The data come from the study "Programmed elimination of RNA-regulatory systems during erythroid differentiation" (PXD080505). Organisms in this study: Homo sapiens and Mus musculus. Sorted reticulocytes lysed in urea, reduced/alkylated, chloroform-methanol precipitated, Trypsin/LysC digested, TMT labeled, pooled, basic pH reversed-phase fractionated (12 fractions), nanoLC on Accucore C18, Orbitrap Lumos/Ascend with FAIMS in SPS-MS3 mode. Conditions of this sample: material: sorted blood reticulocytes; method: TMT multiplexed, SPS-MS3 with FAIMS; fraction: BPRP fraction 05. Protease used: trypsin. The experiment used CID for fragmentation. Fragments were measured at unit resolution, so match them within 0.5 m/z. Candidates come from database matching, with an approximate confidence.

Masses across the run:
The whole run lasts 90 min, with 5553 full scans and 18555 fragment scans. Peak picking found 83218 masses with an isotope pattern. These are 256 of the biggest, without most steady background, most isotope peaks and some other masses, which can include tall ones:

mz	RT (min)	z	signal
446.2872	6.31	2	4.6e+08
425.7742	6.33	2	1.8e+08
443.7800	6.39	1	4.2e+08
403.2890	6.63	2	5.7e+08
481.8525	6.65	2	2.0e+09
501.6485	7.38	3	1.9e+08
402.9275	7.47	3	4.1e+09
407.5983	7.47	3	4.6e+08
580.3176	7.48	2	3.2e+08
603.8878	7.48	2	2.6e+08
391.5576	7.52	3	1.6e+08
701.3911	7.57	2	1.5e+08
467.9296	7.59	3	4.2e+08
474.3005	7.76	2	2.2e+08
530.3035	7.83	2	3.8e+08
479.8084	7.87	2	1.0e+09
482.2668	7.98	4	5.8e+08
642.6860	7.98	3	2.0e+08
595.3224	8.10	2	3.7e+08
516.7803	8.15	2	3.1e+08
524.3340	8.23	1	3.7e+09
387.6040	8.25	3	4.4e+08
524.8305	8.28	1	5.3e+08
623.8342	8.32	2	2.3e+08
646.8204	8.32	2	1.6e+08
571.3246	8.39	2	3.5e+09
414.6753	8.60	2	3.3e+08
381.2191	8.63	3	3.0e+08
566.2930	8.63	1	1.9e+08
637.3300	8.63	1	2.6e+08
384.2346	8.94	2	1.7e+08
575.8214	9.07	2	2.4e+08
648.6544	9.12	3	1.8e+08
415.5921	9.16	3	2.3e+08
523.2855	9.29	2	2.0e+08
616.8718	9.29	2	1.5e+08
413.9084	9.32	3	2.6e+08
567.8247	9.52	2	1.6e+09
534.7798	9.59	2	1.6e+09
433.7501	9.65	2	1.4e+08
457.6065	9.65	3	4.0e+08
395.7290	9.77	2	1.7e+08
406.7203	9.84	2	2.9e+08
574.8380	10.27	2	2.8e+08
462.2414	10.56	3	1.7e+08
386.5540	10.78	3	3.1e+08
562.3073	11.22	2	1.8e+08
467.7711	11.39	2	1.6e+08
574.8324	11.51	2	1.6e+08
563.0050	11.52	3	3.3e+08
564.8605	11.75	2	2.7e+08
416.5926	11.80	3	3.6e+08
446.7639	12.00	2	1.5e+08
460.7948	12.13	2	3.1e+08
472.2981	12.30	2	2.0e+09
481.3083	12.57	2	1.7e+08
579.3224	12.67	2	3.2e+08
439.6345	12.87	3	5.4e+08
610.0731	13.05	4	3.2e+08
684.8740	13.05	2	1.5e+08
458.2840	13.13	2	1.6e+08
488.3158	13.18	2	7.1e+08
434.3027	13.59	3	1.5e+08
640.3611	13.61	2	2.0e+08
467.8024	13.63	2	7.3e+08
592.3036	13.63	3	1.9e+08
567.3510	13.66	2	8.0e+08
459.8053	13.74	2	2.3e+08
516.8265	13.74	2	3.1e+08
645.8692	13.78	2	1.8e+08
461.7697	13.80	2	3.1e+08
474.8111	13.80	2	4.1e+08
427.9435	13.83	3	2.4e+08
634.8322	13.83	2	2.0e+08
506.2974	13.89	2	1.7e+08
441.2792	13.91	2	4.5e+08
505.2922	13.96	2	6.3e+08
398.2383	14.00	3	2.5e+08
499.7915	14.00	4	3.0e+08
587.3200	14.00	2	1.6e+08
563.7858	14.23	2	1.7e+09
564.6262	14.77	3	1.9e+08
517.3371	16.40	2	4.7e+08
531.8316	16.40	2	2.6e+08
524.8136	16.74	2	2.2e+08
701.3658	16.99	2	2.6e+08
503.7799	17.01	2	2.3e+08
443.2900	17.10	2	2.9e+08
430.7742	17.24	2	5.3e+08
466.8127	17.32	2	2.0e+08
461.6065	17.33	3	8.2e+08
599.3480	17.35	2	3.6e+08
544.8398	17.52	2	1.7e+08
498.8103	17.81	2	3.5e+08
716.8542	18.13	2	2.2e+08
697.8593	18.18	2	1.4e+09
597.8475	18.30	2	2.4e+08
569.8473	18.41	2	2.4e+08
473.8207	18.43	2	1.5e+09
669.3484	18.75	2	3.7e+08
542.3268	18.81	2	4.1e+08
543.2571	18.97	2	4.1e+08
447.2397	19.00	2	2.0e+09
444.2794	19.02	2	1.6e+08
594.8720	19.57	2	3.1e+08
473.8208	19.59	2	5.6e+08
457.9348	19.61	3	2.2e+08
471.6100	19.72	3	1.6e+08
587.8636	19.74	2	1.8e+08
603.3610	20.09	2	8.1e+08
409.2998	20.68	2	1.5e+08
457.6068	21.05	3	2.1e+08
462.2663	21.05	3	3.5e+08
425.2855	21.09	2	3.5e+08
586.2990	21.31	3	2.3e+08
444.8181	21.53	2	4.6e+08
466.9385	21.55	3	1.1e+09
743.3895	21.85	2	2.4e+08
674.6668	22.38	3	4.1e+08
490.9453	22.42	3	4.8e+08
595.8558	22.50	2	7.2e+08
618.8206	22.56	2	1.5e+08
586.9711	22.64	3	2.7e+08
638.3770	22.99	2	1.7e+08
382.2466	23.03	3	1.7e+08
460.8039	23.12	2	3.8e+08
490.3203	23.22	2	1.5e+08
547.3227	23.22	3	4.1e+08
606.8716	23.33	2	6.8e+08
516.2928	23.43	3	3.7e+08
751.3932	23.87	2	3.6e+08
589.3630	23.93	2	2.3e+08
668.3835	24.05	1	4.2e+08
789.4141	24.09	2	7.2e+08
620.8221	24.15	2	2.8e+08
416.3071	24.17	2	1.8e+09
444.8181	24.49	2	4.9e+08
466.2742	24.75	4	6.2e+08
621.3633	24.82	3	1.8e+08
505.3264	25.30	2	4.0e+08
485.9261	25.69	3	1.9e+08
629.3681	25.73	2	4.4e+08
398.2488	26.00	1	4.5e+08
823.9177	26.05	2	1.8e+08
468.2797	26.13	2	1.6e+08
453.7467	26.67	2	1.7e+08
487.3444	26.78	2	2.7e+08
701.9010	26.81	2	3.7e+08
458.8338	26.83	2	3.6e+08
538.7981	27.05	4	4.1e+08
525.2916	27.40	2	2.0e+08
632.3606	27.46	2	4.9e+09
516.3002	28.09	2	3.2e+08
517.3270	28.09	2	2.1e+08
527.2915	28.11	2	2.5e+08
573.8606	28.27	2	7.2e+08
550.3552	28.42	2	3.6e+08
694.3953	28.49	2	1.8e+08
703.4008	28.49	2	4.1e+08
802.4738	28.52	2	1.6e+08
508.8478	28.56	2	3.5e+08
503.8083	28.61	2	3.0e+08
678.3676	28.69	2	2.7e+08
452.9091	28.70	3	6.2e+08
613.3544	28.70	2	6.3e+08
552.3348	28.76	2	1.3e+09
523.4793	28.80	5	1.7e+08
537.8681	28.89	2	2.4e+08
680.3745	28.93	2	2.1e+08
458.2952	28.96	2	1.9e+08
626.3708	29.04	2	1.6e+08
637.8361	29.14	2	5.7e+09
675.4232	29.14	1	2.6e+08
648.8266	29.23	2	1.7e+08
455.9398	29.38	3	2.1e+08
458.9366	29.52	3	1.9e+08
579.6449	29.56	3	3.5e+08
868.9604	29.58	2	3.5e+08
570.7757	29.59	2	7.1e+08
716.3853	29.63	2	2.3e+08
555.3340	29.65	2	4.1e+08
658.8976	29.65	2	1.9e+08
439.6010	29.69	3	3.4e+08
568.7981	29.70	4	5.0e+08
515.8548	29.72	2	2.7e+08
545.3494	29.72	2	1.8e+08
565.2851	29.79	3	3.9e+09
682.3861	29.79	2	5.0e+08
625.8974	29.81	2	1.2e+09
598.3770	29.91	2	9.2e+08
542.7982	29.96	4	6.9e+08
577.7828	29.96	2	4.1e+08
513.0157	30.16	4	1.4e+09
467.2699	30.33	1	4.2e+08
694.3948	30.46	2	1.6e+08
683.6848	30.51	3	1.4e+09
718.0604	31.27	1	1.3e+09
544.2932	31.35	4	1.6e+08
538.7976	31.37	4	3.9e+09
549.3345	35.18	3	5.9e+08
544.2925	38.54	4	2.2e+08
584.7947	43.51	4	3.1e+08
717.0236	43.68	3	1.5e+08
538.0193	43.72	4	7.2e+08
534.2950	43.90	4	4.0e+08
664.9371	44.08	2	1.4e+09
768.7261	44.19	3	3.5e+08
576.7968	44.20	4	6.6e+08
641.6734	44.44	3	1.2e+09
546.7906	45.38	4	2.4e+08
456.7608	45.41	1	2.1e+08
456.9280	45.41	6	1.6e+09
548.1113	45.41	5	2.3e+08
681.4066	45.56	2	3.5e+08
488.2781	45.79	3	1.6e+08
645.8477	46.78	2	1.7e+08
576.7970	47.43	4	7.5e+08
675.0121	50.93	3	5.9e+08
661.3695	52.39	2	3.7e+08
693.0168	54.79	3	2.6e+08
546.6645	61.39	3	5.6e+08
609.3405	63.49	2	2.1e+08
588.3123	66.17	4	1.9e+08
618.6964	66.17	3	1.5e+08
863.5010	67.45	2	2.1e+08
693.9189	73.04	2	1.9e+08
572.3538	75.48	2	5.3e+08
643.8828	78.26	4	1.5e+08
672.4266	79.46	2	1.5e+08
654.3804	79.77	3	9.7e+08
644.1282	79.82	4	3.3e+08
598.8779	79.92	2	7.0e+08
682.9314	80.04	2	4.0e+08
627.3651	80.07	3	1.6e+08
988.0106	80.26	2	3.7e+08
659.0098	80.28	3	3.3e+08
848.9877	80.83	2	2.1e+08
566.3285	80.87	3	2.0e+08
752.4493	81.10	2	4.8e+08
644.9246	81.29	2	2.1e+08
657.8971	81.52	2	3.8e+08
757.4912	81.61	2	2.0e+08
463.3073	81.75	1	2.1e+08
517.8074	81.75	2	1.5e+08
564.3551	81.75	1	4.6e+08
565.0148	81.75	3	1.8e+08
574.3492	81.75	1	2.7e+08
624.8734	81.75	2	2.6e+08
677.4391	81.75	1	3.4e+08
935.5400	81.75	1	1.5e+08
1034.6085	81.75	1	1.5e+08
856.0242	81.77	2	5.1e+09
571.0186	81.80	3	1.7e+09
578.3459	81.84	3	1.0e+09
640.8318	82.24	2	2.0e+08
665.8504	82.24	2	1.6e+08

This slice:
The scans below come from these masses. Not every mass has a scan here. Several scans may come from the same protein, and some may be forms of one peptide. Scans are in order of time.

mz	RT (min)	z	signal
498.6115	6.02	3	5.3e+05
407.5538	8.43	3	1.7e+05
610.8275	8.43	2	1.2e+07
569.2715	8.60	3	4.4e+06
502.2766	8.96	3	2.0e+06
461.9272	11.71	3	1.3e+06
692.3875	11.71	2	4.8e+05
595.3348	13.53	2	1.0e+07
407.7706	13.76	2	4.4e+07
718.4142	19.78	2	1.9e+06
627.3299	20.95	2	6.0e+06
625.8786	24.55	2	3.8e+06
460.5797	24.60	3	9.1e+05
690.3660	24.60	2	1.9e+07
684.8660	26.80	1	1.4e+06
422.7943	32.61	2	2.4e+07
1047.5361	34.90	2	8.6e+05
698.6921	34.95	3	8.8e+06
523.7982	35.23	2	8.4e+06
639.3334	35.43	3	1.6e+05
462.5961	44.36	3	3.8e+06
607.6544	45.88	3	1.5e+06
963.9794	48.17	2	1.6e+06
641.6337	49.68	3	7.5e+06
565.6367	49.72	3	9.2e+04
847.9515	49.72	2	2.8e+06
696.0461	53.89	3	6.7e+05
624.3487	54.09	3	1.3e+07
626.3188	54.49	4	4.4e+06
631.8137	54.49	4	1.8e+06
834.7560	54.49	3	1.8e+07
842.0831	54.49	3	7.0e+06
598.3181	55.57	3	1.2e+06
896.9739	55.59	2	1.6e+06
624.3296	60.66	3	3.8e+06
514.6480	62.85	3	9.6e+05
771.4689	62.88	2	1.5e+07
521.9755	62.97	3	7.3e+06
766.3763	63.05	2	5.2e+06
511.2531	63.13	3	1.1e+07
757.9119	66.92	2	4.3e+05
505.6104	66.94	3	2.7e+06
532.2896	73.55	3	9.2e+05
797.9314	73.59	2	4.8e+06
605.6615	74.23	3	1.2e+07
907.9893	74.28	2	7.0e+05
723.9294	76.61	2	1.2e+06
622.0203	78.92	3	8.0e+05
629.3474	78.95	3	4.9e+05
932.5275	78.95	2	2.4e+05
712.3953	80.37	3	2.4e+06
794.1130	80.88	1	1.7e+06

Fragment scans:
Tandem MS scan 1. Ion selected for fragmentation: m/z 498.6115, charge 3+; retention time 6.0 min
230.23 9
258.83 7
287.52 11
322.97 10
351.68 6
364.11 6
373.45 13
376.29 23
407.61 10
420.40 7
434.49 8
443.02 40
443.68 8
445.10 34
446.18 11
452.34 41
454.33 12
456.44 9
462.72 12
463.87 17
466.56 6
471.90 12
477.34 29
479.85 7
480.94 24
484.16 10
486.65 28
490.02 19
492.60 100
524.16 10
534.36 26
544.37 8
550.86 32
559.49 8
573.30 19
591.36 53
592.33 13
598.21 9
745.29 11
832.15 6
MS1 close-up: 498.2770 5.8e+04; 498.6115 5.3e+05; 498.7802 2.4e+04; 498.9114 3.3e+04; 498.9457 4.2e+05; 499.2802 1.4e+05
Peak labels:
373.45 b(4)^2+
376.29 y(1)
452.34 b(6)^2+
471.90 b(7)-H2O^2+
477.34 y(2)
480.94 b(7)^2+
492.60 parent-H2O^3+
534.36 y(3)
550.86 b(9)-H2O^2+
573.30 y(4)-H2O
591.36 y(4)
592.33 y(4) M+1
745.29 b(4)
Best match: K(+229.16)EEESAGGTK(+229.16)
Match probability: 0.50
Not ruled out: (+229.16)-KEEESAGGTK(+229.16) - 0.35
From: NEDD8-conjugating enzyme Ubc12 (Ube2m, P61082)

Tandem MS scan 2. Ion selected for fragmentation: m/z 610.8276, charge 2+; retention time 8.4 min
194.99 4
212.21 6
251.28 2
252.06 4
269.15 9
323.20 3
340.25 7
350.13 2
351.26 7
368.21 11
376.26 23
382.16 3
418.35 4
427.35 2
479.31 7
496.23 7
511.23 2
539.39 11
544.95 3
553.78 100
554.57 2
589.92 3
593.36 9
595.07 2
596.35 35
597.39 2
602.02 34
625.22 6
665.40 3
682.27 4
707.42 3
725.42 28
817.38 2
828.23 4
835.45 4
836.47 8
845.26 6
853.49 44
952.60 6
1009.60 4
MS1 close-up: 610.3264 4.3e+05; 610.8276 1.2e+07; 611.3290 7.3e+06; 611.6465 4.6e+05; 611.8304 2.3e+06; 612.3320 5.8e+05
Peak labels:
194.99 b(2)-NH3
212.21 b(2)
252.06 b(3)-NH3
269.15 b(3)
340.25 a(4)
350.13 b(4)-H2O
351.26 b(4)-NH3
368.21 b(4)
376.26 y(1)
427.35 y(5)^2+
479.31 b(5)-NH3
496.23 b(5)
539.39 y(2)
553.78 y(8)^2+
596.35 y(3)
602.02 parent-H2O^2+
625.22 b(6)
665.40 b(7)-NH3
682.27 b(7)
707.42 y(4)-H2O
725.42 y(4)
817.38 a(8)
835.45 y(5)-H2O
836.47 y(5)-NH3
845.26 b(8)
853.49 y(5)
952.60 y(6)
1009.60 y(7)
Best match: NPGVQEGYK(+229.16)
Match probability: 0.99
From: Bifunctional phosphoribosylaminoimidazole carboxylase/phosphoribosylaminoimidazole succinocarboxamide synthetase (Paics, Q9DCL9)

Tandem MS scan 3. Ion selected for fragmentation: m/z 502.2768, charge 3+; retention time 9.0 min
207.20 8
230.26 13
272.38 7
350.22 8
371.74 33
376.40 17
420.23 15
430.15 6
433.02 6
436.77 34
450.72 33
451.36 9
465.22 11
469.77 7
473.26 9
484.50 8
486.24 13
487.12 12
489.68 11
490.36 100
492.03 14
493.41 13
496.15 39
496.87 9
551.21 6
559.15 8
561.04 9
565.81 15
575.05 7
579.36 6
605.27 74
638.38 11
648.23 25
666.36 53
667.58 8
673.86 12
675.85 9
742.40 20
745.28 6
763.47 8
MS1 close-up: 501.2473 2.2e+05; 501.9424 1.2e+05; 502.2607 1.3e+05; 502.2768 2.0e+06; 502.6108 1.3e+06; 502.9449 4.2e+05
Peak labels:
371.74 y(4)^2+
376.40 y(1)
420.23 y(5)^2+
450.72 b(6)^2+
473.26 y(2)-NH3
490.36 y(2)
496.15 parent-H2O^3+
551.21 a(3)
579.36 b(3)
605.27 y(3)
666.36 b(4)
742.40 y(4)
763.47 b(5)
Best match: (+229.16)-VYSSPHDNK(+229.16)
Match probability: 0.99
From: Serine--tRNA ligase, cytoplasmic (Sars1, P26638)

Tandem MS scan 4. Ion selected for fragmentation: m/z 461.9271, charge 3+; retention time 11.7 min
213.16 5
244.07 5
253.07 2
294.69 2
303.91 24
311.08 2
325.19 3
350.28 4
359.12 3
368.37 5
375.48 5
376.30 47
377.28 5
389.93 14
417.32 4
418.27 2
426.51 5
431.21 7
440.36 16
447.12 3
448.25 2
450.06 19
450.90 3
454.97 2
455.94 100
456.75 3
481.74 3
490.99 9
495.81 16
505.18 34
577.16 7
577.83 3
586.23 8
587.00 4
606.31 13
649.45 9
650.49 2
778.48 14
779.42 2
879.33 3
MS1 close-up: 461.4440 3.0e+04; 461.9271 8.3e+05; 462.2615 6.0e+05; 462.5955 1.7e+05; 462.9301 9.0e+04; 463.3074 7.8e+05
Peak labels:
213.16 b(2)
303.91 y(3)^2+
325.19 b(6)^2+
368.37 y(4)^2+
376.30 y(1)
377.28 y(1) M+1
389.93 b(7)^2+
440.36 b(8)^2+
455.94 parent-H2O^3+
495.81 b(9)-H2O^2+
505.18 y(2) or b(9)^2+
586.23 y(8)^2+
606.31 y(3)
649.45 b(6)
650.49 b(6) M+1
778.48 b(7)
779.42 b(7) M+1
879.33 b(8)
Best match: VIDHAIETEK(+229.16)
Match probability: 0.98
From: Spectrin beta chain, erythrocytic (Sptb, P15508)

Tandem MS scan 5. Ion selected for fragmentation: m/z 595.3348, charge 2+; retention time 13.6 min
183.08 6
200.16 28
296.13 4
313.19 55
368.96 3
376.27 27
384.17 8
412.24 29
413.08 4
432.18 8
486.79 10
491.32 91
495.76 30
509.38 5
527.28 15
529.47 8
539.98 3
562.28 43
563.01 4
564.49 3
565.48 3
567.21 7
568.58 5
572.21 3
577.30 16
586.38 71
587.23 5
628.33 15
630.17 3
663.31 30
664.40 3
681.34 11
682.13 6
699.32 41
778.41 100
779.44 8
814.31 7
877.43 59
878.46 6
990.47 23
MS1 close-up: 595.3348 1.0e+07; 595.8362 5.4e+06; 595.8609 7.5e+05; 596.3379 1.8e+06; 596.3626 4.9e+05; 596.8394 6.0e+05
Peak labels:
183.08 b(2)-NH3
200.16 b(2)
296.13 b(3)-NH3
313.19 b(3)
376.27 y(1)
384.17 a(4)
412.24 b(4)
413.08 b(4) M+1
486.79 y(7)-H2O^2+
491.32 y(2)
495.76 y(7)^2+
509.38 b(5)-H2O
527.28 b(5)
562.28 y(3)
586.38 parent-H2O^2+
628.33 b(6)
663.31 y(4)
664.40 y(4) M+1
681.34 b(7)-H2O
699.32 b(7)
778.41 y(5)
779.44 y(5) M+1
814.31 b(8)
877.43 y(6)
878.46 y(6) M+1
990.47 y(7)
Best match: AQLVDTADK(+229.16)
Match probability: 0.99
From: Spectrin beta chain, erythrocytic (Sptb, P15508)

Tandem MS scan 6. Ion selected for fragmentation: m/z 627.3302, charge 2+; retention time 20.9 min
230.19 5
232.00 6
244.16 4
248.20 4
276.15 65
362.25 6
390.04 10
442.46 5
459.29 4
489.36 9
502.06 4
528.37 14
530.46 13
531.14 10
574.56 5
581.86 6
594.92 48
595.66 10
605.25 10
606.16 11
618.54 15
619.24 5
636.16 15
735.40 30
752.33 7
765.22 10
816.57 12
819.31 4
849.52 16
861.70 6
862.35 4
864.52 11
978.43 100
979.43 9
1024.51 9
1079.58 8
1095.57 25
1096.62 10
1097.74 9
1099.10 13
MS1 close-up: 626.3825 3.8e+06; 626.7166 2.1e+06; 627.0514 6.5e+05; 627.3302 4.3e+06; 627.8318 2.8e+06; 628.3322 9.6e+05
Peak labels:
276.15 y(2)
362.25 a(1)
390.04 b(1)
489.36 b(2)
636.16 b(3)
735.40 b(4)
765.22 y(6)
849.52 b(5)
864.52 y(7)
978.43 b(6)
979.43 b(6) M+1
1079.58 b(7)
Best match: (+229.16)-C(+57.02)VFVNETR
Match probability: 0.99
From: Cytosolic phospholipase A2 gamma (Pla2g4c, Q64GA5)

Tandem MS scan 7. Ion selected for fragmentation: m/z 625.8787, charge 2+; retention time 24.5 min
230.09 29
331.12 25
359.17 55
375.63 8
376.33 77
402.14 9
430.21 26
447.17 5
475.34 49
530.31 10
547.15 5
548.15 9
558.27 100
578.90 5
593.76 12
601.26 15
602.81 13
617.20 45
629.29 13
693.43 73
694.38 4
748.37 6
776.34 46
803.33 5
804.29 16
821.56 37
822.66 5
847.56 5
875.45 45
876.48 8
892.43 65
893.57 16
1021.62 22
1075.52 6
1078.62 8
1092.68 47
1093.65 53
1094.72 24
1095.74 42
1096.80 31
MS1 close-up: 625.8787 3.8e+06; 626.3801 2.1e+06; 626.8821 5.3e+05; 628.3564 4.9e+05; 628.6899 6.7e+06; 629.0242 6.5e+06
Peak labels:
331.12 a(1)
359.17 b(1)
376.33 y(1)
402.14 a(2)
430.21 b(2)
475.34 y(2)
530.31 a(3)
558.27 b(3)
601.26 a(4)
617.20 parent-H2O^2+
629.29 b(4)
693.43 y(4)
694.38 y(4) M+1
748.37 a(5)
776.34 b(5)
821.56 y(5)
822.66 y(5) M+1
847.56 a(6)
875.45 b(6)
876.48 b(6) M+1
892.43 y(6)
893.57 y(6) M+1
Best match: (+229.16)-EAQAFVK(+229.16)
Match probability: 0.99
From: Protein unc-13 homolog D (Unc13d, B2RUP2)

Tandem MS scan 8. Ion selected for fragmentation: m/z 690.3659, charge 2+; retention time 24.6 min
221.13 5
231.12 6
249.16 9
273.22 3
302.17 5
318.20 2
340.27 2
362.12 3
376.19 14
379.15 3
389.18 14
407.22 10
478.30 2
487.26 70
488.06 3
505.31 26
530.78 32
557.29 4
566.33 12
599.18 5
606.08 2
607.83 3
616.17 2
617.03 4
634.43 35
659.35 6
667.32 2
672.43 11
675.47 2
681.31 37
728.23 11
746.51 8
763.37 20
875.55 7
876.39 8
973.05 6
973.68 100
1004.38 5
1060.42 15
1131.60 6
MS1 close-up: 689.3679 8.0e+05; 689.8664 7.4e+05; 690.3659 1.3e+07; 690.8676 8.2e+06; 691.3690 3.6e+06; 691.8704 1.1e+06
Peak labels:
221.13 a(2)
231.12 b(2)-H2O
249.16 b(2)
302.17 b(3)-H2O
376.19 y(1)
379.15 a(4)
389.18 b(4)-H2O
407.22 b(4)
478.30 y(6)-H2O^2+
487.26 y(6)^2+
505.31 y(2)
530.78 y(7)^2+
566.33 y(8)^2+
599.18 b(6)-H2O
607.83 y(9)-H2O^2+
634.43 y(3)
681.31 parent-H2O^2+
728.23 b(7)-H2O
746.51 b(7)
763.37 y(4)
875.55 b(8)
876.39 y(5)
973.68 y(6)
1004.38 b(9)
1060.42 y(7)
1131.60 y(8)
Best match: FTASPLEEEK(+229.16)
Match probability: 0.99
From: Biliverdin reductase A (Blvra, Q9CY64)

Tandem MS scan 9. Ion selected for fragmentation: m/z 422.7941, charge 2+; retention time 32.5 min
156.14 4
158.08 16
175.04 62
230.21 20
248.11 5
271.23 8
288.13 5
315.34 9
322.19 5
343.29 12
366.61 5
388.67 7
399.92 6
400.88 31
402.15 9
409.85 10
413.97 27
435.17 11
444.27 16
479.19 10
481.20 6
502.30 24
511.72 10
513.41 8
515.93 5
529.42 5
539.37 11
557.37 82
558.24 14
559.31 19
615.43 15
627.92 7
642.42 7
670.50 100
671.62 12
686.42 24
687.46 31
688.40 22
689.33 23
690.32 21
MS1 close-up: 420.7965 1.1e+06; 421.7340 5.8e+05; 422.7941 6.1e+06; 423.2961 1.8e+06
Peak labels: no ion series assigned
Best match: none found

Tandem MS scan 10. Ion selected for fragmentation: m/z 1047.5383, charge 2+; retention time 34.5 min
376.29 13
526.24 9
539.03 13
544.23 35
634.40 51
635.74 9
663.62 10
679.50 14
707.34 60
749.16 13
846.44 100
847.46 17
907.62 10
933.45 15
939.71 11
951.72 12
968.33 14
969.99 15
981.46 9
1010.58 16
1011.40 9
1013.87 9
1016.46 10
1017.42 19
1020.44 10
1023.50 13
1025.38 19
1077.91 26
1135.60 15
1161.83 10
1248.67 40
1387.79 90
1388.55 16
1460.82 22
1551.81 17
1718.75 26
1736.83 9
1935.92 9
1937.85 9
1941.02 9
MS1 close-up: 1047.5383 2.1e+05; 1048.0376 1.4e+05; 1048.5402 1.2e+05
Peak labels:
376.29 y(1)
526.24 b(3)-H2O
544.23 b(3)
634.40 y(3)
679.50 a(4)
707.34 b(4)
749.16 y(4)
846.44 y(5)
847.46 y(5) M+1
933.45 b(6)
1020.44 a(7)
1135.60 b(8)
1161.83 y(8)
1248.67 b(9)
1387.79 y(10)
1460.82 b(11)
1718.75 b(13)
Best match: (+229.16)-VNTYPEDSLPDEEK(+229.16)
Match probability: 0.98
From: Mitogen-activated protein kinase kinase kinase kinase 5 (Map4k5, Q8BPM2)

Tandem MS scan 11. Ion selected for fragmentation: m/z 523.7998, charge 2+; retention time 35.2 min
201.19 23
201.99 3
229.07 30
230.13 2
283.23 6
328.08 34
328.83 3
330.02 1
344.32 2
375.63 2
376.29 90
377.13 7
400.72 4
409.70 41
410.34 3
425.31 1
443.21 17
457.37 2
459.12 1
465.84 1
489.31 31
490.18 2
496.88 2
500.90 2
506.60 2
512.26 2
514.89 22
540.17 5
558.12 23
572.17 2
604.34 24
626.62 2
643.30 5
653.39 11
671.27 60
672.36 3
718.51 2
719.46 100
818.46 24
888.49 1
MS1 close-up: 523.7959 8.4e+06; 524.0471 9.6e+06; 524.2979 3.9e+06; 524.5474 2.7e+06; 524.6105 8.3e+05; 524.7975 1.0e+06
Peak labels:
201.19 a(2)
229.07 b(2)
328.08 b(3)
376.29 y(1)
377.13 y(1) M+1
400.72 y(5)-H2O^2+
409.70 y(5)^2+
443.21 b(4)
489.31 y(2)
490.18 y(2) M+1
514.89 parent-H2O^2+
540.17 b(5)-H2O
558.12 b(5)
604.34 y(3)
643.30 a(6)
653.39 b(6)-H2O
671.27 b(6)
672.36 b(6) M+1
719.46 y(4)
818.46 y(5)
Best match: DLVDDLK(+229.16)
Match probability: 0.99
From: Annexin A5 (Anxa5, P48036)

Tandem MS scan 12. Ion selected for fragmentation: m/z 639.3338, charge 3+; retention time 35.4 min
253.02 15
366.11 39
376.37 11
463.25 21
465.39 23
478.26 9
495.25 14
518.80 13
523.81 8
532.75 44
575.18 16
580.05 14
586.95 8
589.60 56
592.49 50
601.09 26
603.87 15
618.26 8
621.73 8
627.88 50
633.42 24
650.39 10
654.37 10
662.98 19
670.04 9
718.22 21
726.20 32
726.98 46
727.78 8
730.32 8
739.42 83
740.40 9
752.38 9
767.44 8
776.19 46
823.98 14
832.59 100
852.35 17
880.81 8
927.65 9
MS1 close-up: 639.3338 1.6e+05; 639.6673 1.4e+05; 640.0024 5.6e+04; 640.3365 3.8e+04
Peak labels:
253.02 b(2)
366.11 b(3)
376.37 y(1)
463.25 y(2)
465.39 b(4)
495.25 y(6)^2+
523.81 b(9)-H2O^2+
532.75 b(9)^2+
589.60 b(10)^2+
592.49 y(3)
601.09 y(13)^3+
650.39 b(6)
662.98 b(11)^2+
726.20 y(10)^2+
739.42 y(4)
740.40 y(4) M+1
776.19 y(11)^2+
832.59 y(12)^2+
852.35 y(5)
Best match: DHLVNAYNHLFESK(+229.16)
Match probability: 0.99
From: Peptidyl-prolyl cis-trans isomerase FKBP3 (Fkbp3, Q62446)

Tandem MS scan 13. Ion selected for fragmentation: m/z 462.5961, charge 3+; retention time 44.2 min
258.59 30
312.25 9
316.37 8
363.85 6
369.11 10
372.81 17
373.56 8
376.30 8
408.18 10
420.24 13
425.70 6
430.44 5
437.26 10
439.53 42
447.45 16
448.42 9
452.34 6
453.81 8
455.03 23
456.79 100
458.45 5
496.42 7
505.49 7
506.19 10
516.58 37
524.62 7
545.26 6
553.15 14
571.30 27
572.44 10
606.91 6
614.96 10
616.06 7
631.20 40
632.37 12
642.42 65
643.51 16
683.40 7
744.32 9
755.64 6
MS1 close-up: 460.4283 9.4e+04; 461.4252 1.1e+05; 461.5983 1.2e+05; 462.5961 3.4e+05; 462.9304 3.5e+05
Peak labels:
258.59 y(4)^2+
312.25 y(2)
316.37 y(5)^2+
363.85 y(6)-H2O^2+
372.81 y(6)^2+
408.18 y(7)^2+
456.79 parent-H2O^3+
458.45 b(2)
516.58 y(4)
571.30 b(3)
572.44 b(3) M+1
631.20 y(5)
632.37 y(5) M+1
642.42 b(4)
643.51 b(4) M+1
744.32 y(6)
755.64 b(5)
Best match: (+229.16)-EVLALDGFHR
Match probability: 0.99
From: Protein unc-13 homolog D (Unc13d, B2RUP2)

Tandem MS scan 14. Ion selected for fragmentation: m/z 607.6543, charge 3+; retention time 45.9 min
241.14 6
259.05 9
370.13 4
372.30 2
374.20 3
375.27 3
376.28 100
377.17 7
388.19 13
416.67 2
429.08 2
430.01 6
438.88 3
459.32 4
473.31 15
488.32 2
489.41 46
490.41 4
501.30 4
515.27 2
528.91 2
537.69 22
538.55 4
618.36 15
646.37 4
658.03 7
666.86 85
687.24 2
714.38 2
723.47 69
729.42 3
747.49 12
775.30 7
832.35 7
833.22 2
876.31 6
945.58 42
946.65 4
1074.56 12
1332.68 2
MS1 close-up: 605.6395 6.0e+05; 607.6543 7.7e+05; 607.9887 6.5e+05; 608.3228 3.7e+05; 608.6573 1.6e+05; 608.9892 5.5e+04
Peak labels:
374.20 y(4)^2+
376.28 y(1)
377.17 y(1) M+1
388.19 b(5)^2+
416.67 b(6)^2+
438.88 y(5)^2+
473.31 b(7)^2+
489.41 y(2)
490.41 y(2) M+1
515.27 b(3)
528.91 b(8)-H2O^2+
537.69 b(8)^2+
618.36 y(3) or a(4)
646.37 b(4)
658.03 b(10)-H2O^2+
666.86 b(10)^2+
714.38 b(11)-H2O^2+
723.47 b(11)^2+
729.42 y(4)-H2O
747.49 y(4)
775.30 b(5)
832.35 b(6)
833.22 b(6) M+1
945.58 b(7)
946.65 b(7) M+1
1074.56 b(8)
1332.68 b(10)
Best match: (+229.16)-NGNMEGIEEELK(+229.16)
Match probability: 0.99
From: Cytosolic phospholipase A2 gamma (Pla2g4c, Q64GA5)

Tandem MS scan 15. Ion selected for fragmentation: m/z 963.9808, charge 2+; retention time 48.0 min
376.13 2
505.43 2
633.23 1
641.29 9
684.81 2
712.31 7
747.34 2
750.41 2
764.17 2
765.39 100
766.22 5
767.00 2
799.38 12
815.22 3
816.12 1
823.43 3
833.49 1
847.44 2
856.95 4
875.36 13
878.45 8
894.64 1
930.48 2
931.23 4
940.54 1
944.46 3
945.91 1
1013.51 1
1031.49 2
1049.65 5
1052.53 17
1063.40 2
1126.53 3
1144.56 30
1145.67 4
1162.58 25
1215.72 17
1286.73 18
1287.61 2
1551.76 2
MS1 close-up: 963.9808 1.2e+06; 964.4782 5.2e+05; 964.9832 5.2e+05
Peak labels:
641.29 b(6)
712.31 b(7)
765.39 y(4)
766.22 y(4) M+1
799.38 y(12)^2+
856.95 y(13)^2+
875.36 b(8)
878.45 y(5)
944.46 b(9)-H2O
1052.53 y(7)
1144.56 b(11)-H2O
1145.67 b(11)-H2O M+1
1162.58 b(11)
1215.72 y(8)
1286.73 y(9)
1287.61 y(9) M+1
1551.76 b(14)
Best match: DVDPDVAYSSIPYEK(+229.16)
Match probability: 0.99
From: Leukotriene A-4 hydrolase (Lta4h, P24527)

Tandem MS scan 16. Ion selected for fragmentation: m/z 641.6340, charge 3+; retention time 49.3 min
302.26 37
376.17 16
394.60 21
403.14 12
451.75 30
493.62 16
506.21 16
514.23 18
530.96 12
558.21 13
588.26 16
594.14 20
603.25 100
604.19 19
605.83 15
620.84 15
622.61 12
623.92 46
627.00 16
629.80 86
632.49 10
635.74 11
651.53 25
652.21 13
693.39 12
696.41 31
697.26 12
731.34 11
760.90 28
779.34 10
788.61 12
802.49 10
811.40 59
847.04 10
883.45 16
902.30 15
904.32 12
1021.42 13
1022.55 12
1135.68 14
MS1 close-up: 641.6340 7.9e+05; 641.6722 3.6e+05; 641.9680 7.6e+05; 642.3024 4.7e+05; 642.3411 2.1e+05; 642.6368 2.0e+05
Peak labels:
302.26 y(5)^2+ or b(3)
403.14 b(4)
451.75 y(8)^2+
506.21 y(4)
514.23 b(5)-H2O
558.21 y(10)^2+
603.25 y(5)
604.19 y(5) M+1
622.61 y(11)^2+
635.74 parent-H2O^3+
696.41 y(12)^2+
731.34 y(6)
760.90 y(13)^2+
802.49 y(14)-H2O^2+
811.40 y(14)^2+
847.04 y(15)^2+
902.30 y(8)
904.32 b(8)-H2O
1021.42 b(9)
Best match: (+42.01)-TSATEFENVGNQPPFSR
Match probability: 0.98
From: Spectrin beta chain, erythrocytic (Sptb, P15508)

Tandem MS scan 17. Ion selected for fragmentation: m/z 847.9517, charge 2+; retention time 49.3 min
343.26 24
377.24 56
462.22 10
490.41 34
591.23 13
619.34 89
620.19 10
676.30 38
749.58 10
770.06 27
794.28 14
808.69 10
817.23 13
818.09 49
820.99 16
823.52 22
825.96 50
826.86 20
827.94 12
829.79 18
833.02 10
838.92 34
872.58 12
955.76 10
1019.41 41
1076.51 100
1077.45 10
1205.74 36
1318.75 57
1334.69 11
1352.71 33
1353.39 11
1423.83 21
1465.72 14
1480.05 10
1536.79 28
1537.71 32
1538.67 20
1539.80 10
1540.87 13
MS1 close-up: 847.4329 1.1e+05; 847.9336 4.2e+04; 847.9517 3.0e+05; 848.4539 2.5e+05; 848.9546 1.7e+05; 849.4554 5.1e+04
Peak labels:
343.26 y(3)
377.24 b(1)
462.22 a(2) or y(8)^2+
490.41 b(2)
591.23 a(3)
619.34 b(3)
620.19 b(3) M+1
676.30 b(4)
823.52 y(7)
838.92 parent-H2O^2+
872.58 b(6)
955.76 b(7)-H2O
1019.41 y(9)
1076.51 y(10)
1077.45 y(10) M+1
1205.74 y(11)
1318.75 y(12)
1334.69 b(10)-H2O
1352.71 b(10)
1423.83 b(11)
Best match: (+229.16)-FIEGPVTYSEAPR
Match probability: 0.99
From: Cytosolic phospholipase A2 gamma (Pla2g4c, Q64GA5)

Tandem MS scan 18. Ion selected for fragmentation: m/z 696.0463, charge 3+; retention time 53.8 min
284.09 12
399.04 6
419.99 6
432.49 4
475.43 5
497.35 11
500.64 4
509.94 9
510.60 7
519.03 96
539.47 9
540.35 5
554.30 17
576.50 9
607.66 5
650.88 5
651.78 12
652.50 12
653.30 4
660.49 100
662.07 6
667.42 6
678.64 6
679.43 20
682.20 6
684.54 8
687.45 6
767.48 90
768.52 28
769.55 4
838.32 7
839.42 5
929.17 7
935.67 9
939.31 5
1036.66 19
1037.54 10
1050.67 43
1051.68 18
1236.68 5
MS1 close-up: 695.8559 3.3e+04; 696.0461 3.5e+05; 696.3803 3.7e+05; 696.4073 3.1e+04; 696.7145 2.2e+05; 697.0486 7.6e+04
Peak labels:
419.99 y(8)^2+
497.35 y(4)
509.94 y(10)-H2O^2+
519.03 y(10)^2+
539.47 b(3)
554.30 y(5)
576.50 y(11)^2+
651.78 y(13)-NH3^2+ or y(13)-H2O^2+
652.50 b(4)
653.30 b(4) M+1
660.49 y(13)^2+
667.42 y(6)
935.67 b(7)
1036.66 y(10)
1037.54 y(10) M+1
1050.67 b(8)
1051.68 b(8) M+1
Best match: (+229.16)-PVILDPADPTGNLGHNAR
Match probability: 0.99
From: 2'-5'-oligoadenylate synthase 3 (Oas3, Q8VI93)

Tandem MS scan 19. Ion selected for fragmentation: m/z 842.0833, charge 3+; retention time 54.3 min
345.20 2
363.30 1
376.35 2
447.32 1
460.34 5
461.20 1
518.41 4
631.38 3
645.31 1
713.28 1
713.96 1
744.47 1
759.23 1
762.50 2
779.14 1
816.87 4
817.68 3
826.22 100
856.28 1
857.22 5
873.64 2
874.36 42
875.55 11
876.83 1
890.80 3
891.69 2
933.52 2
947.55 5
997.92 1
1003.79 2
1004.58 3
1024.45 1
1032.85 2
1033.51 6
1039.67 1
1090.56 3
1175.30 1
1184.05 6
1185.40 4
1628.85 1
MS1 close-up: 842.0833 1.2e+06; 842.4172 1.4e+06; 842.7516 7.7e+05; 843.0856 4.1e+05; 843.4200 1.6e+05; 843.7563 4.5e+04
Peak labels:
345.20 b(1)
447.32 y(2)
460.34 b(2)
461.20 b(2) M+1
518.41 y(3)
631.38 y(4)
645.31 b(4)
816.87 y(12)-H2O^2+
826.22 y(12)^2+
874.36 b(6)
875.55 b(6) M+1
890.80 b(13)^2+
947.55 b(14)^2+
1033.51 y(16)^2+
1090.56 y(17)^2+
Best match: (+229.16)-DDANNDPQWSEEQLIAAK(+229.16) plus a sodium ion in place of a proton (+21.982 Da), site not determined
Match probability: 0.90
From: Bifunctional phosphoribosylaminoimidazole carboxylase/phosphoribosylaminoimidazole succinocarboxamide synthetase (Paics, Q9DCL9)

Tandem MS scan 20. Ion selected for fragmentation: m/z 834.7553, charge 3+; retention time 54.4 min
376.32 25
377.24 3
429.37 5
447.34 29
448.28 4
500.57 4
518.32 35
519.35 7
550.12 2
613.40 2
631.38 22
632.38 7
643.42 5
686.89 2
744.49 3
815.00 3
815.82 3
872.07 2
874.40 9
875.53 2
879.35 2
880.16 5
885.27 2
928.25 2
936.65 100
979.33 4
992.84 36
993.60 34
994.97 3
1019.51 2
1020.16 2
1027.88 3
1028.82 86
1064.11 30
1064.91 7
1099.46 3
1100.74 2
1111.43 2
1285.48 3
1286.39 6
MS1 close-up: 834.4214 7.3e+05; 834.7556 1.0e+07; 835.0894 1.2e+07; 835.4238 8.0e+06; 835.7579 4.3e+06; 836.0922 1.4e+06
Against scan 19, this peptide measures about 21.98 Da lighter. The peaks in common include that scan's b(6), y(2), y(3) and y(4). Shifted by that mass, divided by the ion's charge: that scan's b(14)^2+ to 936.65, y(12)^2+ to 815.00.
Peak labels:
376.32 y(1)
377.24 y(1) M+1
429.37 y(2)-H2O
447.34 y(2)
448.28 y(2) M+1
518.32 y(3)
519.35 y(3) M+1
613.40 y(4)-H2O
631.38 y(4)
632.38 y(4) M+1
643.42 b(9)^2+
744.49 y(5)
815.00 y(12)^2+
874.40 b(6)
875.53 b(6) M+1
936.65 b(14)^2+
992.84 b(15)^2+
1019.51 b(16)-H2O^2+
1028.82 b(16)^2+
1064.11 b(17)^2+
1099.46 b(8)
1285.48 b(9)
Best match: (+229.16)-DDANNDPQWSEEQLIAAK(+229.16)
Match probability: 0.99
From: Bifunctional phosphoribosylaminoimidazole carboxylase/phosphoribosylaminoimidazole succinocarboxamide synthetase (Paics, Q9DCL9)

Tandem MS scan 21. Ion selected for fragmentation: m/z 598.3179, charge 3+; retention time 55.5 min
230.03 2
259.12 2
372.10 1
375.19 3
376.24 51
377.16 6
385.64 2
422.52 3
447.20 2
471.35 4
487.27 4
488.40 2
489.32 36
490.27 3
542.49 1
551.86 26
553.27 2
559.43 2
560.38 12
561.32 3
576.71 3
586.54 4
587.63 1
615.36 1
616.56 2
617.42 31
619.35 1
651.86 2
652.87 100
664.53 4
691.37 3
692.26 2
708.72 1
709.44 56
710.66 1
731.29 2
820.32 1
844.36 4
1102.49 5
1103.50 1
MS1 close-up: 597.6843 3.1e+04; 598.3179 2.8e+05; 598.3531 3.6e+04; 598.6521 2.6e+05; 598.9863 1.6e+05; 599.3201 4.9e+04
Peak labels:
376.24 y(1)
377.16 y(1) M+1
471.35 y(2)-H2O
487.27 b(7)^2+
489.32 y(2)
490.27 y(2) M+1
551.86 b(8)^2+
560.38 y(3)
561.32 y(3) M+1
617.42 b(9)^2+
652.87 b(10)^2+
691.37 y(4)
692.26 y(4) M+1
709.44 b(11)^2+
731.29 b(5)
844.36 b(6)
1102.49 b(8)
1103.50 b(8) M+1
Best match: (+229.16)-AEDADIEEMALK(+229.16)
Match probability: 0.99
From: O-phosphoseryl-tRNA(Sec) selenium transferase (Sepsecs, Q6P6M7)

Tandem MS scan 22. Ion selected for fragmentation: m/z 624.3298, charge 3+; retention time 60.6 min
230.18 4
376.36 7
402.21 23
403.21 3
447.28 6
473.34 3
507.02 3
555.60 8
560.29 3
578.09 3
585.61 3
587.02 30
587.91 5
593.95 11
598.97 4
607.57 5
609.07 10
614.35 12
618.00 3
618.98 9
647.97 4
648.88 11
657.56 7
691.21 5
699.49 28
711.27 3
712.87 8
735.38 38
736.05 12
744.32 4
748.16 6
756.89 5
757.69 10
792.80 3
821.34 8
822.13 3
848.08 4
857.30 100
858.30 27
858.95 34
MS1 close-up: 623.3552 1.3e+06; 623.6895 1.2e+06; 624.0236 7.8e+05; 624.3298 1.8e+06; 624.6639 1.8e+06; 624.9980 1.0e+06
Peak labels: no ion series assigned
Best match: none found

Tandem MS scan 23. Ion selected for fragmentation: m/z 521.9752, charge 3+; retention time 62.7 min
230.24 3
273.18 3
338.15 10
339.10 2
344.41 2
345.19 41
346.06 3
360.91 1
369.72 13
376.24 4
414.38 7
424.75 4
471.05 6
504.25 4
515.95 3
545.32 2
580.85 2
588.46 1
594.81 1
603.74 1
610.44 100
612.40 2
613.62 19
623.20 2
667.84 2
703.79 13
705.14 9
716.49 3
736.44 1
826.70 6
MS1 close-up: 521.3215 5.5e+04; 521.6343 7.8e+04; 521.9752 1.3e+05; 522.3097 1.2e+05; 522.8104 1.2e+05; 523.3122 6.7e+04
Peak labels:
345.19 b(1)
376.24 y(1)
414.38 a(2)
424.75 b(6)^2+
610.44 y(9)^2+
612.40 b(4)
716.49 y(4)
Best match: (+229.16)-DPGLVDQLVK(+229.16) with a sodium ion in place of a proton (+21.982 Da); the site is not settled
Match probability: 0.90
From: Serine--tRNA ligase, cytoplasmic (Sars1, P26638)

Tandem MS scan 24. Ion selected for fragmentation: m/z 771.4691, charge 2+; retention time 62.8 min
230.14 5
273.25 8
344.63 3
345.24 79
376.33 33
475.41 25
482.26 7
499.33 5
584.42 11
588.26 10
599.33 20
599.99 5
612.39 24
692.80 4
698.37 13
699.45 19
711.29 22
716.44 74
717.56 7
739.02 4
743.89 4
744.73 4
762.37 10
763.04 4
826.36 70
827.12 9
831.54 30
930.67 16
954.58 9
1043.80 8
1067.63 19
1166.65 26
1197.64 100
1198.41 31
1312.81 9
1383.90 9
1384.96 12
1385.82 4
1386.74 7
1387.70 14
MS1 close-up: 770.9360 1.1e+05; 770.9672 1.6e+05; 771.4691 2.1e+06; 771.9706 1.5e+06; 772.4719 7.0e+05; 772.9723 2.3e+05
Compared with scan 23, this peptide measures about 21.98 Da lighter. Shared peaks include that scan's b(1), b(4), y(1) and y(4). Shifted by that mass, divided by the ion's charge: that scan's y(9)^2+ to 599.33.
Peak labels:
345.24 b(1)
376.33 y(1)
475.41 y(2)
482.26 b(3)-NH3
499.33 b(3)
584.42 a(4)
588.26 y(3)
599.33 y(9)^2+
612.39 b(4)
699.45 y(4)-NH3
716.44 y(4)
717.56 y(4) M+1
762.37 parent-H2O^2+
826.36 b(6)
831.54 y(5)
930.67 y(6)
954.58 b(7)
1043.80 y(7)
1067.63 b(8)
1166.65 b(9)
1197.64 y(9)
Best match: (+229.16)-DPGLVDQLVK(+229.16)
Match probability: 0.99
From: Serine--tRNA ligase, cytoplasmic (Sars1, P26638)

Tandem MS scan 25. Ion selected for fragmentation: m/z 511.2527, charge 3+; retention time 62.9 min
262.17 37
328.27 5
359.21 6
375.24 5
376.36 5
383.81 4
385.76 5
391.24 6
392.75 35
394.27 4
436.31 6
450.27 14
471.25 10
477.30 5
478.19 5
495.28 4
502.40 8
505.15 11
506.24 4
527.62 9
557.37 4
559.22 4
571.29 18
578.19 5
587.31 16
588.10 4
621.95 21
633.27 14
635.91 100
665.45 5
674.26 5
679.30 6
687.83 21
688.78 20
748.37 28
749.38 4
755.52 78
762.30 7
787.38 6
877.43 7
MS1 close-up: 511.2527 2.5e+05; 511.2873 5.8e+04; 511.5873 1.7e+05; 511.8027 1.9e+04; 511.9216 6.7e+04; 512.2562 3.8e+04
Peak labels:
262.17 y(2)
328.27 y(5)^2+
359.21 b(1)
391.24 y(3)
392.75 y(6)^2+
478.19 a(2)
571.29 b(7)^2+
587.31 y(9)^2+
635.91 b(8)^2+
679.30 b(9)^2+
748.37 b(4)
749.38 b(4) M+1
877.43 b(5)
Best match: (+229.16)-EFLEELEESR, carrying a sodium ion in place of a proton (+21.982 Da) at an undetermined site
Match probability: 0.90
From: Spectrin beta chain, erythrocytic (Sptb, P15508)

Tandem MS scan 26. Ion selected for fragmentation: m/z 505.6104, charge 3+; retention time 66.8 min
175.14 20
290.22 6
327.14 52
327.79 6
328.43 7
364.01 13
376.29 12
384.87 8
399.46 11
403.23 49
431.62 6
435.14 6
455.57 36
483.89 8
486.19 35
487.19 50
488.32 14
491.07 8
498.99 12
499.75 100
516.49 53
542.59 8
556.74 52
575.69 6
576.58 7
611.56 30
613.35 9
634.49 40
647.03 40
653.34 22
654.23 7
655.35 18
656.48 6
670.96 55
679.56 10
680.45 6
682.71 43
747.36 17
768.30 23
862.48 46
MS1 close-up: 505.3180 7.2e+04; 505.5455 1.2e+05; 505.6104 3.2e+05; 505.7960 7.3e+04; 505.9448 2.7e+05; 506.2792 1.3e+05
Peak labels:
175.14 y(1)
290.22 y(2)
327.14 y(5)^2+
384.87 y(6)^2+
403.23 y(3)
431.62 b(5)^2+
487.19 b(2)
488.32 b(2) M+1
499.75 parent-H2O^3+
516.49 y(4)
556.74 b(7)^2+
613.35 b(8)^2+
634.49 b(3)
653.34 y(5)
654.23 y(5) M+1
670.96 b(9)^2+
747.36 b(4)
768.30 y(6)
862.48 b(5)
Best match: (+229.16)-EQFLDHLLDR
Match probability: 0.99
From: Cytosolic phospholipase A2 gamma (Pla2g4c, Q64GA5)

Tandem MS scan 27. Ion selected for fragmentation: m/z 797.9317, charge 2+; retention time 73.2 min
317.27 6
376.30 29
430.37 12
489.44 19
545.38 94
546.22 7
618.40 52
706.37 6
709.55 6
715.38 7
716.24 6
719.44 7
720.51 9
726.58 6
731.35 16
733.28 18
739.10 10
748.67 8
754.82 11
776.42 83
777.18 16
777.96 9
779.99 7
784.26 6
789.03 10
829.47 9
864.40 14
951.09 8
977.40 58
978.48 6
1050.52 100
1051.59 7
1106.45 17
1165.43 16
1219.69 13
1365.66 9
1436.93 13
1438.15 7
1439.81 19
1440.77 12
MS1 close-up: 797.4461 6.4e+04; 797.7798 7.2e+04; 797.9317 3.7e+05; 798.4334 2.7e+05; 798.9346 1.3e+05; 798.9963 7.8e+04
Peak labels:
317.27 b(1)
376.30 y(1)
430.37 b(2)
489.44 y(2)
545.38 b(3)
546.22 b(3) M+1
618.40 y(3)
715.38 y(4)-H2O
731.35 b(4)
733.28 y(4)
789.03 parent-H2O^2+
864.40 y(5)
977.40 b(6)
978.48 b(6) M+1
1050.52 y(6)
1051.59 y(6) M+1
1106.45 b(7)
1165.43 y(7)
1219.69 b(8)
Best match: (+229.16)-SIDWMDEIK(+229.16)
Match probability: 0.99
From: Spectrin beta chain, erythrocytic (Sptb, P15508)

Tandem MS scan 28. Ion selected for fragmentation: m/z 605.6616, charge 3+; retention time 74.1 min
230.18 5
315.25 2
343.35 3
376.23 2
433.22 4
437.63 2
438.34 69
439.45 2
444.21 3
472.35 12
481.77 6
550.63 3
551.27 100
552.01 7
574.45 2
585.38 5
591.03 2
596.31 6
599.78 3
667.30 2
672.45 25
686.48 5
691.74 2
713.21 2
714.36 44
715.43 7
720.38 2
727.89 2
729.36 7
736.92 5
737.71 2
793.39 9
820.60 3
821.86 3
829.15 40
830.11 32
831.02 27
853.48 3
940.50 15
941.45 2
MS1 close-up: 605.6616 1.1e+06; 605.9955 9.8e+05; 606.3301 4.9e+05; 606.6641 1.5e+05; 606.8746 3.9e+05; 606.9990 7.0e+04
Peak labels:
343.35 b(1)
376.23 y(1)
433.22 y(2)
444.21 a(2)
472.35 b(2)
481.77 b(6)^2+
551.27 y(7)^2+
585.38 b(3)
596.31 y(3)
599.78 parent-H2O^3+
672.45 y(9)^2+
714.36 b(4)
715.43 b(4) M+1
720.38 b(10)^2+
736.92 y(10)^2+
793.39 b(5)-H2O
853.48 y(5)
Best match: (+229.16)-LEIEPEWAYGK(+229.16), carrying a sodium ion in place of a proton (+21.982 Da) at an undetermined site
Match probability: 0.90
From: Peptidyl-prolyl cis-trans isomerase FKBP3 (Fkbp3, Q62446)

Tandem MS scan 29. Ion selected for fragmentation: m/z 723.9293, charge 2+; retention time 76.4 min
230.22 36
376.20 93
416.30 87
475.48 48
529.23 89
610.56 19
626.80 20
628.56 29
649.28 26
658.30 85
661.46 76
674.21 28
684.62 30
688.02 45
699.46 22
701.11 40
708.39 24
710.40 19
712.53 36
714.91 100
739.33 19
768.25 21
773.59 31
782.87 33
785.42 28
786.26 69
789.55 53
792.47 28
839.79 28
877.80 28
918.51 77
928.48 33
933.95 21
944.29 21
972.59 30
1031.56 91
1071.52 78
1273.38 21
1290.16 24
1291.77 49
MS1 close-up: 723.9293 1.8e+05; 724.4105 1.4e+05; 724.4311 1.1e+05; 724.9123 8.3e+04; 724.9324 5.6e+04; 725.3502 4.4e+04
Peak labels:
376.20 y(1)
416.30 b(1)
475.48 y(2)
529.23 b(2)
658.30 b(3)
661.46 y(3)
714.91 parent-H2O^2+
768.25 b(4)-H2O
786.26 b(4)
789.55 y(4)
918.51 y(5)
972.59 b(5)
1031.56 y(6)
1071.52 b(6)
Best match: (+229.16)-WIEQWVK(+229.16)
Match probability: 0.99
From: Adenylate kinase isoenzyme 6 (Ak6, Q8VCP8)

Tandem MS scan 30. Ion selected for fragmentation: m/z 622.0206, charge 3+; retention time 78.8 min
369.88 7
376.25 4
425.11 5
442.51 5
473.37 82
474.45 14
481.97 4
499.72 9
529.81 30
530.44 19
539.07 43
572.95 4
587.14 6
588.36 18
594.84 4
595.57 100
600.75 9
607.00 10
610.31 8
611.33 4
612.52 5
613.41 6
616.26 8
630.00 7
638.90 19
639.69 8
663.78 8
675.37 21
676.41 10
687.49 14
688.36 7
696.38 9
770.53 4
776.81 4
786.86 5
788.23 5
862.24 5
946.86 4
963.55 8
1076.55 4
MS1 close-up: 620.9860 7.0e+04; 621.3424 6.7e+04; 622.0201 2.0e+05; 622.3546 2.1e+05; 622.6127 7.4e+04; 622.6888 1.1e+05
Peak labels:
376.25 y(1)
473.37 y(2)
474.45 y(2) M+1
529.81 b(8)-H2O^2+
539.07 b(8)^2+
588.36 y(3)
595.57 b(9)^2+
616.26 parent-H2O^3+
630.00 b(10)-H2O^2+
638.90 b(10)^2+
675.37 y(4)
676.41 y(4) M+1
687.49 b(11)-H2O^2+ or a(5)
696.38 b(11)^2+
770.53 y(5)-H2O
963.55 b(7)
1076.55 b(8)
Best match: (+229.16)-EVGEAFTILSDPK(+229.16)
Match probability: 0.99
From: DnaJ homolog subfamily C member 7 (Dnajc7, Q9QYI3)

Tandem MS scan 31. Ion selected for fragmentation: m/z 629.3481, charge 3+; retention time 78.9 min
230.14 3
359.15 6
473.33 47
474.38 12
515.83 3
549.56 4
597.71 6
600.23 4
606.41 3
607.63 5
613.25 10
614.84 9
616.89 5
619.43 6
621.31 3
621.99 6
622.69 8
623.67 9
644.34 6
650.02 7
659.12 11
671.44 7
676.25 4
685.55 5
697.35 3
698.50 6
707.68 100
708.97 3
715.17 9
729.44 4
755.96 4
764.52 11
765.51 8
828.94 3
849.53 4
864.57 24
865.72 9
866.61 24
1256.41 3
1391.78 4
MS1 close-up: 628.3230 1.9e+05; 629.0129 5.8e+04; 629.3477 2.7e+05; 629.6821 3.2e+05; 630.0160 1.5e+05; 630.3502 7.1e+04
Peak labels:
359.15 b(1)
473.33 y(2)
474.38 y(2) M+1
613.25 y(9)-H2O^2+ or y(9)-NH3^2+
621.99 y(9)^2+
623.67 parent-H2O^3+
644.34 b(4)
698.50 b(11)-H2O^2+
707.68 b(11)^2+
715.17 y(11)^2+ or b(5)
764.52 y(12)^2+
Best match: (+229.16)-EVGEAFTILSDPK(+229.16) with a sodium ion in place of a proton (+21.982 Da); the site is not settled
Match probability: 0.40
From: DnaJ homolog subfamily C member 7 (Dnajc7, Q9QYI3), if the peptide is right

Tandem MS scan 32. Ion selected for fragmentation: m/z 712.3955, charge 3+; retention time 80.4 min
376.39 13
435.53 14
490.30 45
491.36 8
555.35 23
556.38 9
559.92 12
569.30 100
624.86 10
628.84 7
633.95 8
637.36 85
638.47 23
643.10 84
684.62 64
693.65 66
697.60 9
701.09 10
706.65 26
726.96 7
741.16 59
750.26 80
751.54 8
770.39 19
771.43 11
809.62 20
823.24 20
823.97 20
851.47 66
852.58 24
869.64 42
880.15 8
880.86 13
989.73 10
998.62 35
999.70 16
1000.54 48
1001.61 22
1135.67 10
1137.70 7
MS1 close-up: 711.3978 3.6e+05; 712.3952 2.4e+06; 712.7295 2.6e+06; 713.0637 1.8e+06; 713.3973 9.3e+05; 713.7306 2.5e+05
Peak labels:
376.39 y(1)
435.53 b(7)^2+
490.30 y(2)
491.36 y(2) M+1
569.30 b(9)^2+
624.86 y(8)-H2O^2+
637.36 y(3)
638.47 y(3) M+1
643.10 b(10)^2+
693.65 b(11)^2+
706.65 parent-H2O^3+
750.26 b(12)^2+ or y(4)
770.39 b(6)
771.43 b(6) M+1
823.24 b(13)^2+
851.47 y(5)
852.58 y(5) M+1
880.86 b(14)^2+
998.62 y(6)
999.70 y(6) M+1
1000.54 b(8)
1001.61 b(8) M+1
1135.67 y(7)
1137.70 b(9)
Best match: (+229.16)-GETGPVVMHFTLFNK(+229.16)
Match probability: 0.99
From: Cytosolic phospholipase A2 gamma (Pla2g4c, Q64GA5)

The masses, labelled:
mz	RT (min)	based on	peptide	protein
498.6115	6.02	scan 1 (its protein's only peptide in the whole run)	K(+229.16)EEESAGGTK(+229.16) (site uncertain)	Ube2m (rests on one peptide)
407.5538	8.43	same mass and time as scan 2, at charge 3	NPGVQEGYK(+229.16)	Paics
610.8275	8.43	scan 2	NPGVQEGYK(+229.16)	Paics
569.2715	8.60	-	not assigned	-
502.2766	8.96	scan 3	(+229.16)-VYSSPHDNK(+229.16)	Sars1
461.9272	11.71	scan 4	VIDHAIETEK(+229.16)	Sptb
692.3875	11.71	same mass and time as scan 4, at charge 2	VIDHAIETEK(+229.16)	Sptb
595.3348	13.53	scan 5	AQLVDTADK(+229.16)	Sptb
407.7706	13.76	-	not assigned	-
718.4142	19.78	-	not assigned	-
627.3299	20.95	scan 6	(+229.16)-C(+57.02)VFVNETR	Pla2g4c
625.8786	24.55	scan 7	(+229.16)-EAQAFVK(+229.16)	Unc13d
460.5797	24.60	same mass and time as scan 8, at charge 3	FTASPLEEEK(+229.16)	Blvra
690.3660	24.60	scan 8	FTASPLEEEK(+229.16)	Blvra
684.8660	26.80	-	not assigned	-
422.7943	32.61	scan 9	not assigned	-
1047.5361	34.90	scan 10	(+229.16)-VNTYPEDSLPDEEK(+229.16)	Map4k5
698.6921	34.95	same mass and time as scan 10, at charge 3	(+229.16)-VNTYPEDSLPDEEK(+229.16)	Map4k5
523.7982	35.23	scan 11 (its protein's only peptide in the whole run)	DLVDDLK(+229.16)	Anxa5 (rests on one peptide)
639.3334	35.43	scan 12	DHLVNAYNHLFESK(+229.16)	Fkbp3
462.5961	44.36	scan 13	(+229.16)-EVLALDGFHR	Unc13d
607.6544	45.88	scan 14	(+229.16)-NGNMEGIEEELK(+229.16)	Pla2g4c
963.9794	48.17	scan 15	DVDPDVAYSSIPYEK(+229.16)	Lta4h
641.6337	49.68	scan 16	(+42.01)-TSATEFENVGNQPPFSR	Sptb
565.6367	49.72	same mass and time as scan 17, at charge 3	(+229.16)-FIEGPVTYSEAPR	Pla2g4c
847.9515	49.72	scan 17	(+229.16)-FIEGPVTYSEAPR	Pla2g4c
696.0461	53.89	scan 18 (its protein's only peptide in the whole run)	(+229.16)-PVILDPADPTGNLGHNAR	Oas3 (rests on one peptide)
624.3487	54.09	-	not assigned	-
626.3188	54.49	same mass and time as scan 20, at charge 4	(+229.16)-DDANNDPQWSEEQLIAAK(+229.16)	Paics
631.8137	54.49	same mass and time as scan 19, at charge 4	(+229.16)-DDANNDPQWSEEQLIAAK(+229.16) + a sodium ion in place of a proton (+21.982 Da) (site open)	Paics
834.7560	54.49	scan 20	(+229.16)-DDANNDPQWSEEQLIAAK(+229.16)	Paics
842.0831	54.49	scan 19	(+229.16)-DDANNDPQWSEEQLIAAK(+229.16) with a sodium ion in place of a proton (+21.982 Da) (unlocalised)	Paics
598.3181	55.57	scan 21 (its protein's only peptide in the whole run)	(+229.16)-AEDADIEEMALK(+229.16)	Sepsecs (rests on one peptide)
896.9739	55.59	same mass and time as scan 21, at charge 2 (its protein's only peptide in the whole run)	(+229.16)-AEDADIEEMALK(+229.16)	Sepsecs (rests on one peptide)
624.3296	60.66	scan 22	not assigned	-
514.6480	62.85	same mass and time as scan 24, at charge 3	(+229.16)-DPGLVDQLVK(+229.16)	Sars1
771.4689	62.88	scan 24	(+229.16)-DPGLVDQLVK(+229.16)	Sars1
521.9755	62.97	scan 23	(+229.16)-DPGLVDQLVK(+229.16) with a sodium ion in place of a proton (+21.982 Da) (unlocalised)	Sars1
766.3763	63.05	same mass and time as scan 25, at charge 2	(+229.16)-EFLEELEESR with a sodium ion in place of a proton (+21.982 Da); the site is not settled	Sptb
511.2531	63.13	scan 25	(+229.16)-EFLEELEESR and a sodium ion in place of a proton (+21.982 Da), position not fixed by the fragments	Sptb
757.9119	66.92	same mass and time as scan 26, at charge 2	(+229.16)-EQFLDHLLDR	Pla2g4c
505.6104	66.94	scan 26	(+229.16)-EQFLDHLLDR	Pla2g4c
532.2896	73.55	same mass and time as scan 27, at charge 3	(+229.16)-SIDWMDEIK(+229.16)	Sptb
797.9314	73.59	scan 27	(+229.16)-SIDWMDEIK(+229.16)	Sptb
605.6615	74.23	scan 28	(+229.16)-LEIEPEWAYGK(+229.16) plus a sodium ion in place of a proton (+21.982 Da), site not determined	Fkbp3
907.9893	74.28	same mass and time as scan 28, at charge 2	(+229.16)-LEIEPEWAYGK(+229.16) plus a sodium ion in place of a proton (+21.982 Da), site not determined	Fkbp3
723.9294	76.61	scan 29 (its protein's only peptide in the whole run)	(+229.16)-WIEQWVK(+229.16)	Ak6 (rests on one peptide)
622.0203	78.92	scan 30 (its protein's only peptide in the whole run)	(+229.16)-EVGEAFTILSDPK(+229.16)	Dnajc7 (rests on one peptide)
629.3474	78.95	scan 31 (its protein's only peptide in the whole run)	(+229.16)-EVGEAFTILSDPK(+229.16) and a sodium ion in place of a proton (+21.982 Da), position not fixed by the fragments (only a guess)	Dnajc7, if the peptide is right (rests on one peptide)
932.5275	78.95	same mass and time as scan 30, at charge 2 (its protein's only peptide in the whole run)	(+229.16)-EVGEAFTILSDPK(+229.16)	Dnajc7 (rests on one peptide)
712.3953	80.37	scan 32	(+229.16)-GETGPVVMHFTLFNK(+229.16)	Pla2g4c
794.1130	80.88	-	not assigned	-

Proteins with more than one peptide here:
- Scans 2, 19 and 20: 2 peptides of Bifunctional phosphoribosylaminoimidazole carboxylase/phosphoribosylaminoimidazole succinocarboxamide synthetase (Paics, Q9DCL9). These scans cover residues 112-120 and 132-149 of its 425 residues.
- Scans 3, 23 and 24: 2 peptides of Serine--tRNA ligase, cytoplasmic (Sars1, P26638). These scans cover residues 29-38 and 328-336 of its 512 residues.
- Scans 4, 5, 16, 25 and 27: 5 peptides of Spectrin beta chain, erythrocytic (Sptb, P15508). These scans cover residues 2-18, 293-302, 532-540, 779-788 and 1888-1896 of its 2128 residues.
- Scans 6, 14, 17, 26 and 32: 5 peptides of Cytosolic phospholipase A2 gamma (Pla2g4c, Q64GA5). These scans cover residues 96-107, 267-279, 340-349, 374-381 and 490-504 of its 597 residues.
- Scans 7 and 13: 2 peptides of Protein unc-13 homolog D (Unc13d, B2RUP2). These scans cover residues 577-586 and 1065-1071 of its 1085 residues.
- Scans 12 and 28: 2 peptides of Peptidyl-prolyl cis-trans isomerase FKBP3 (Fkbp3, Q62446). These scans cover residues 57-70 and 190-200 of its 224 residues.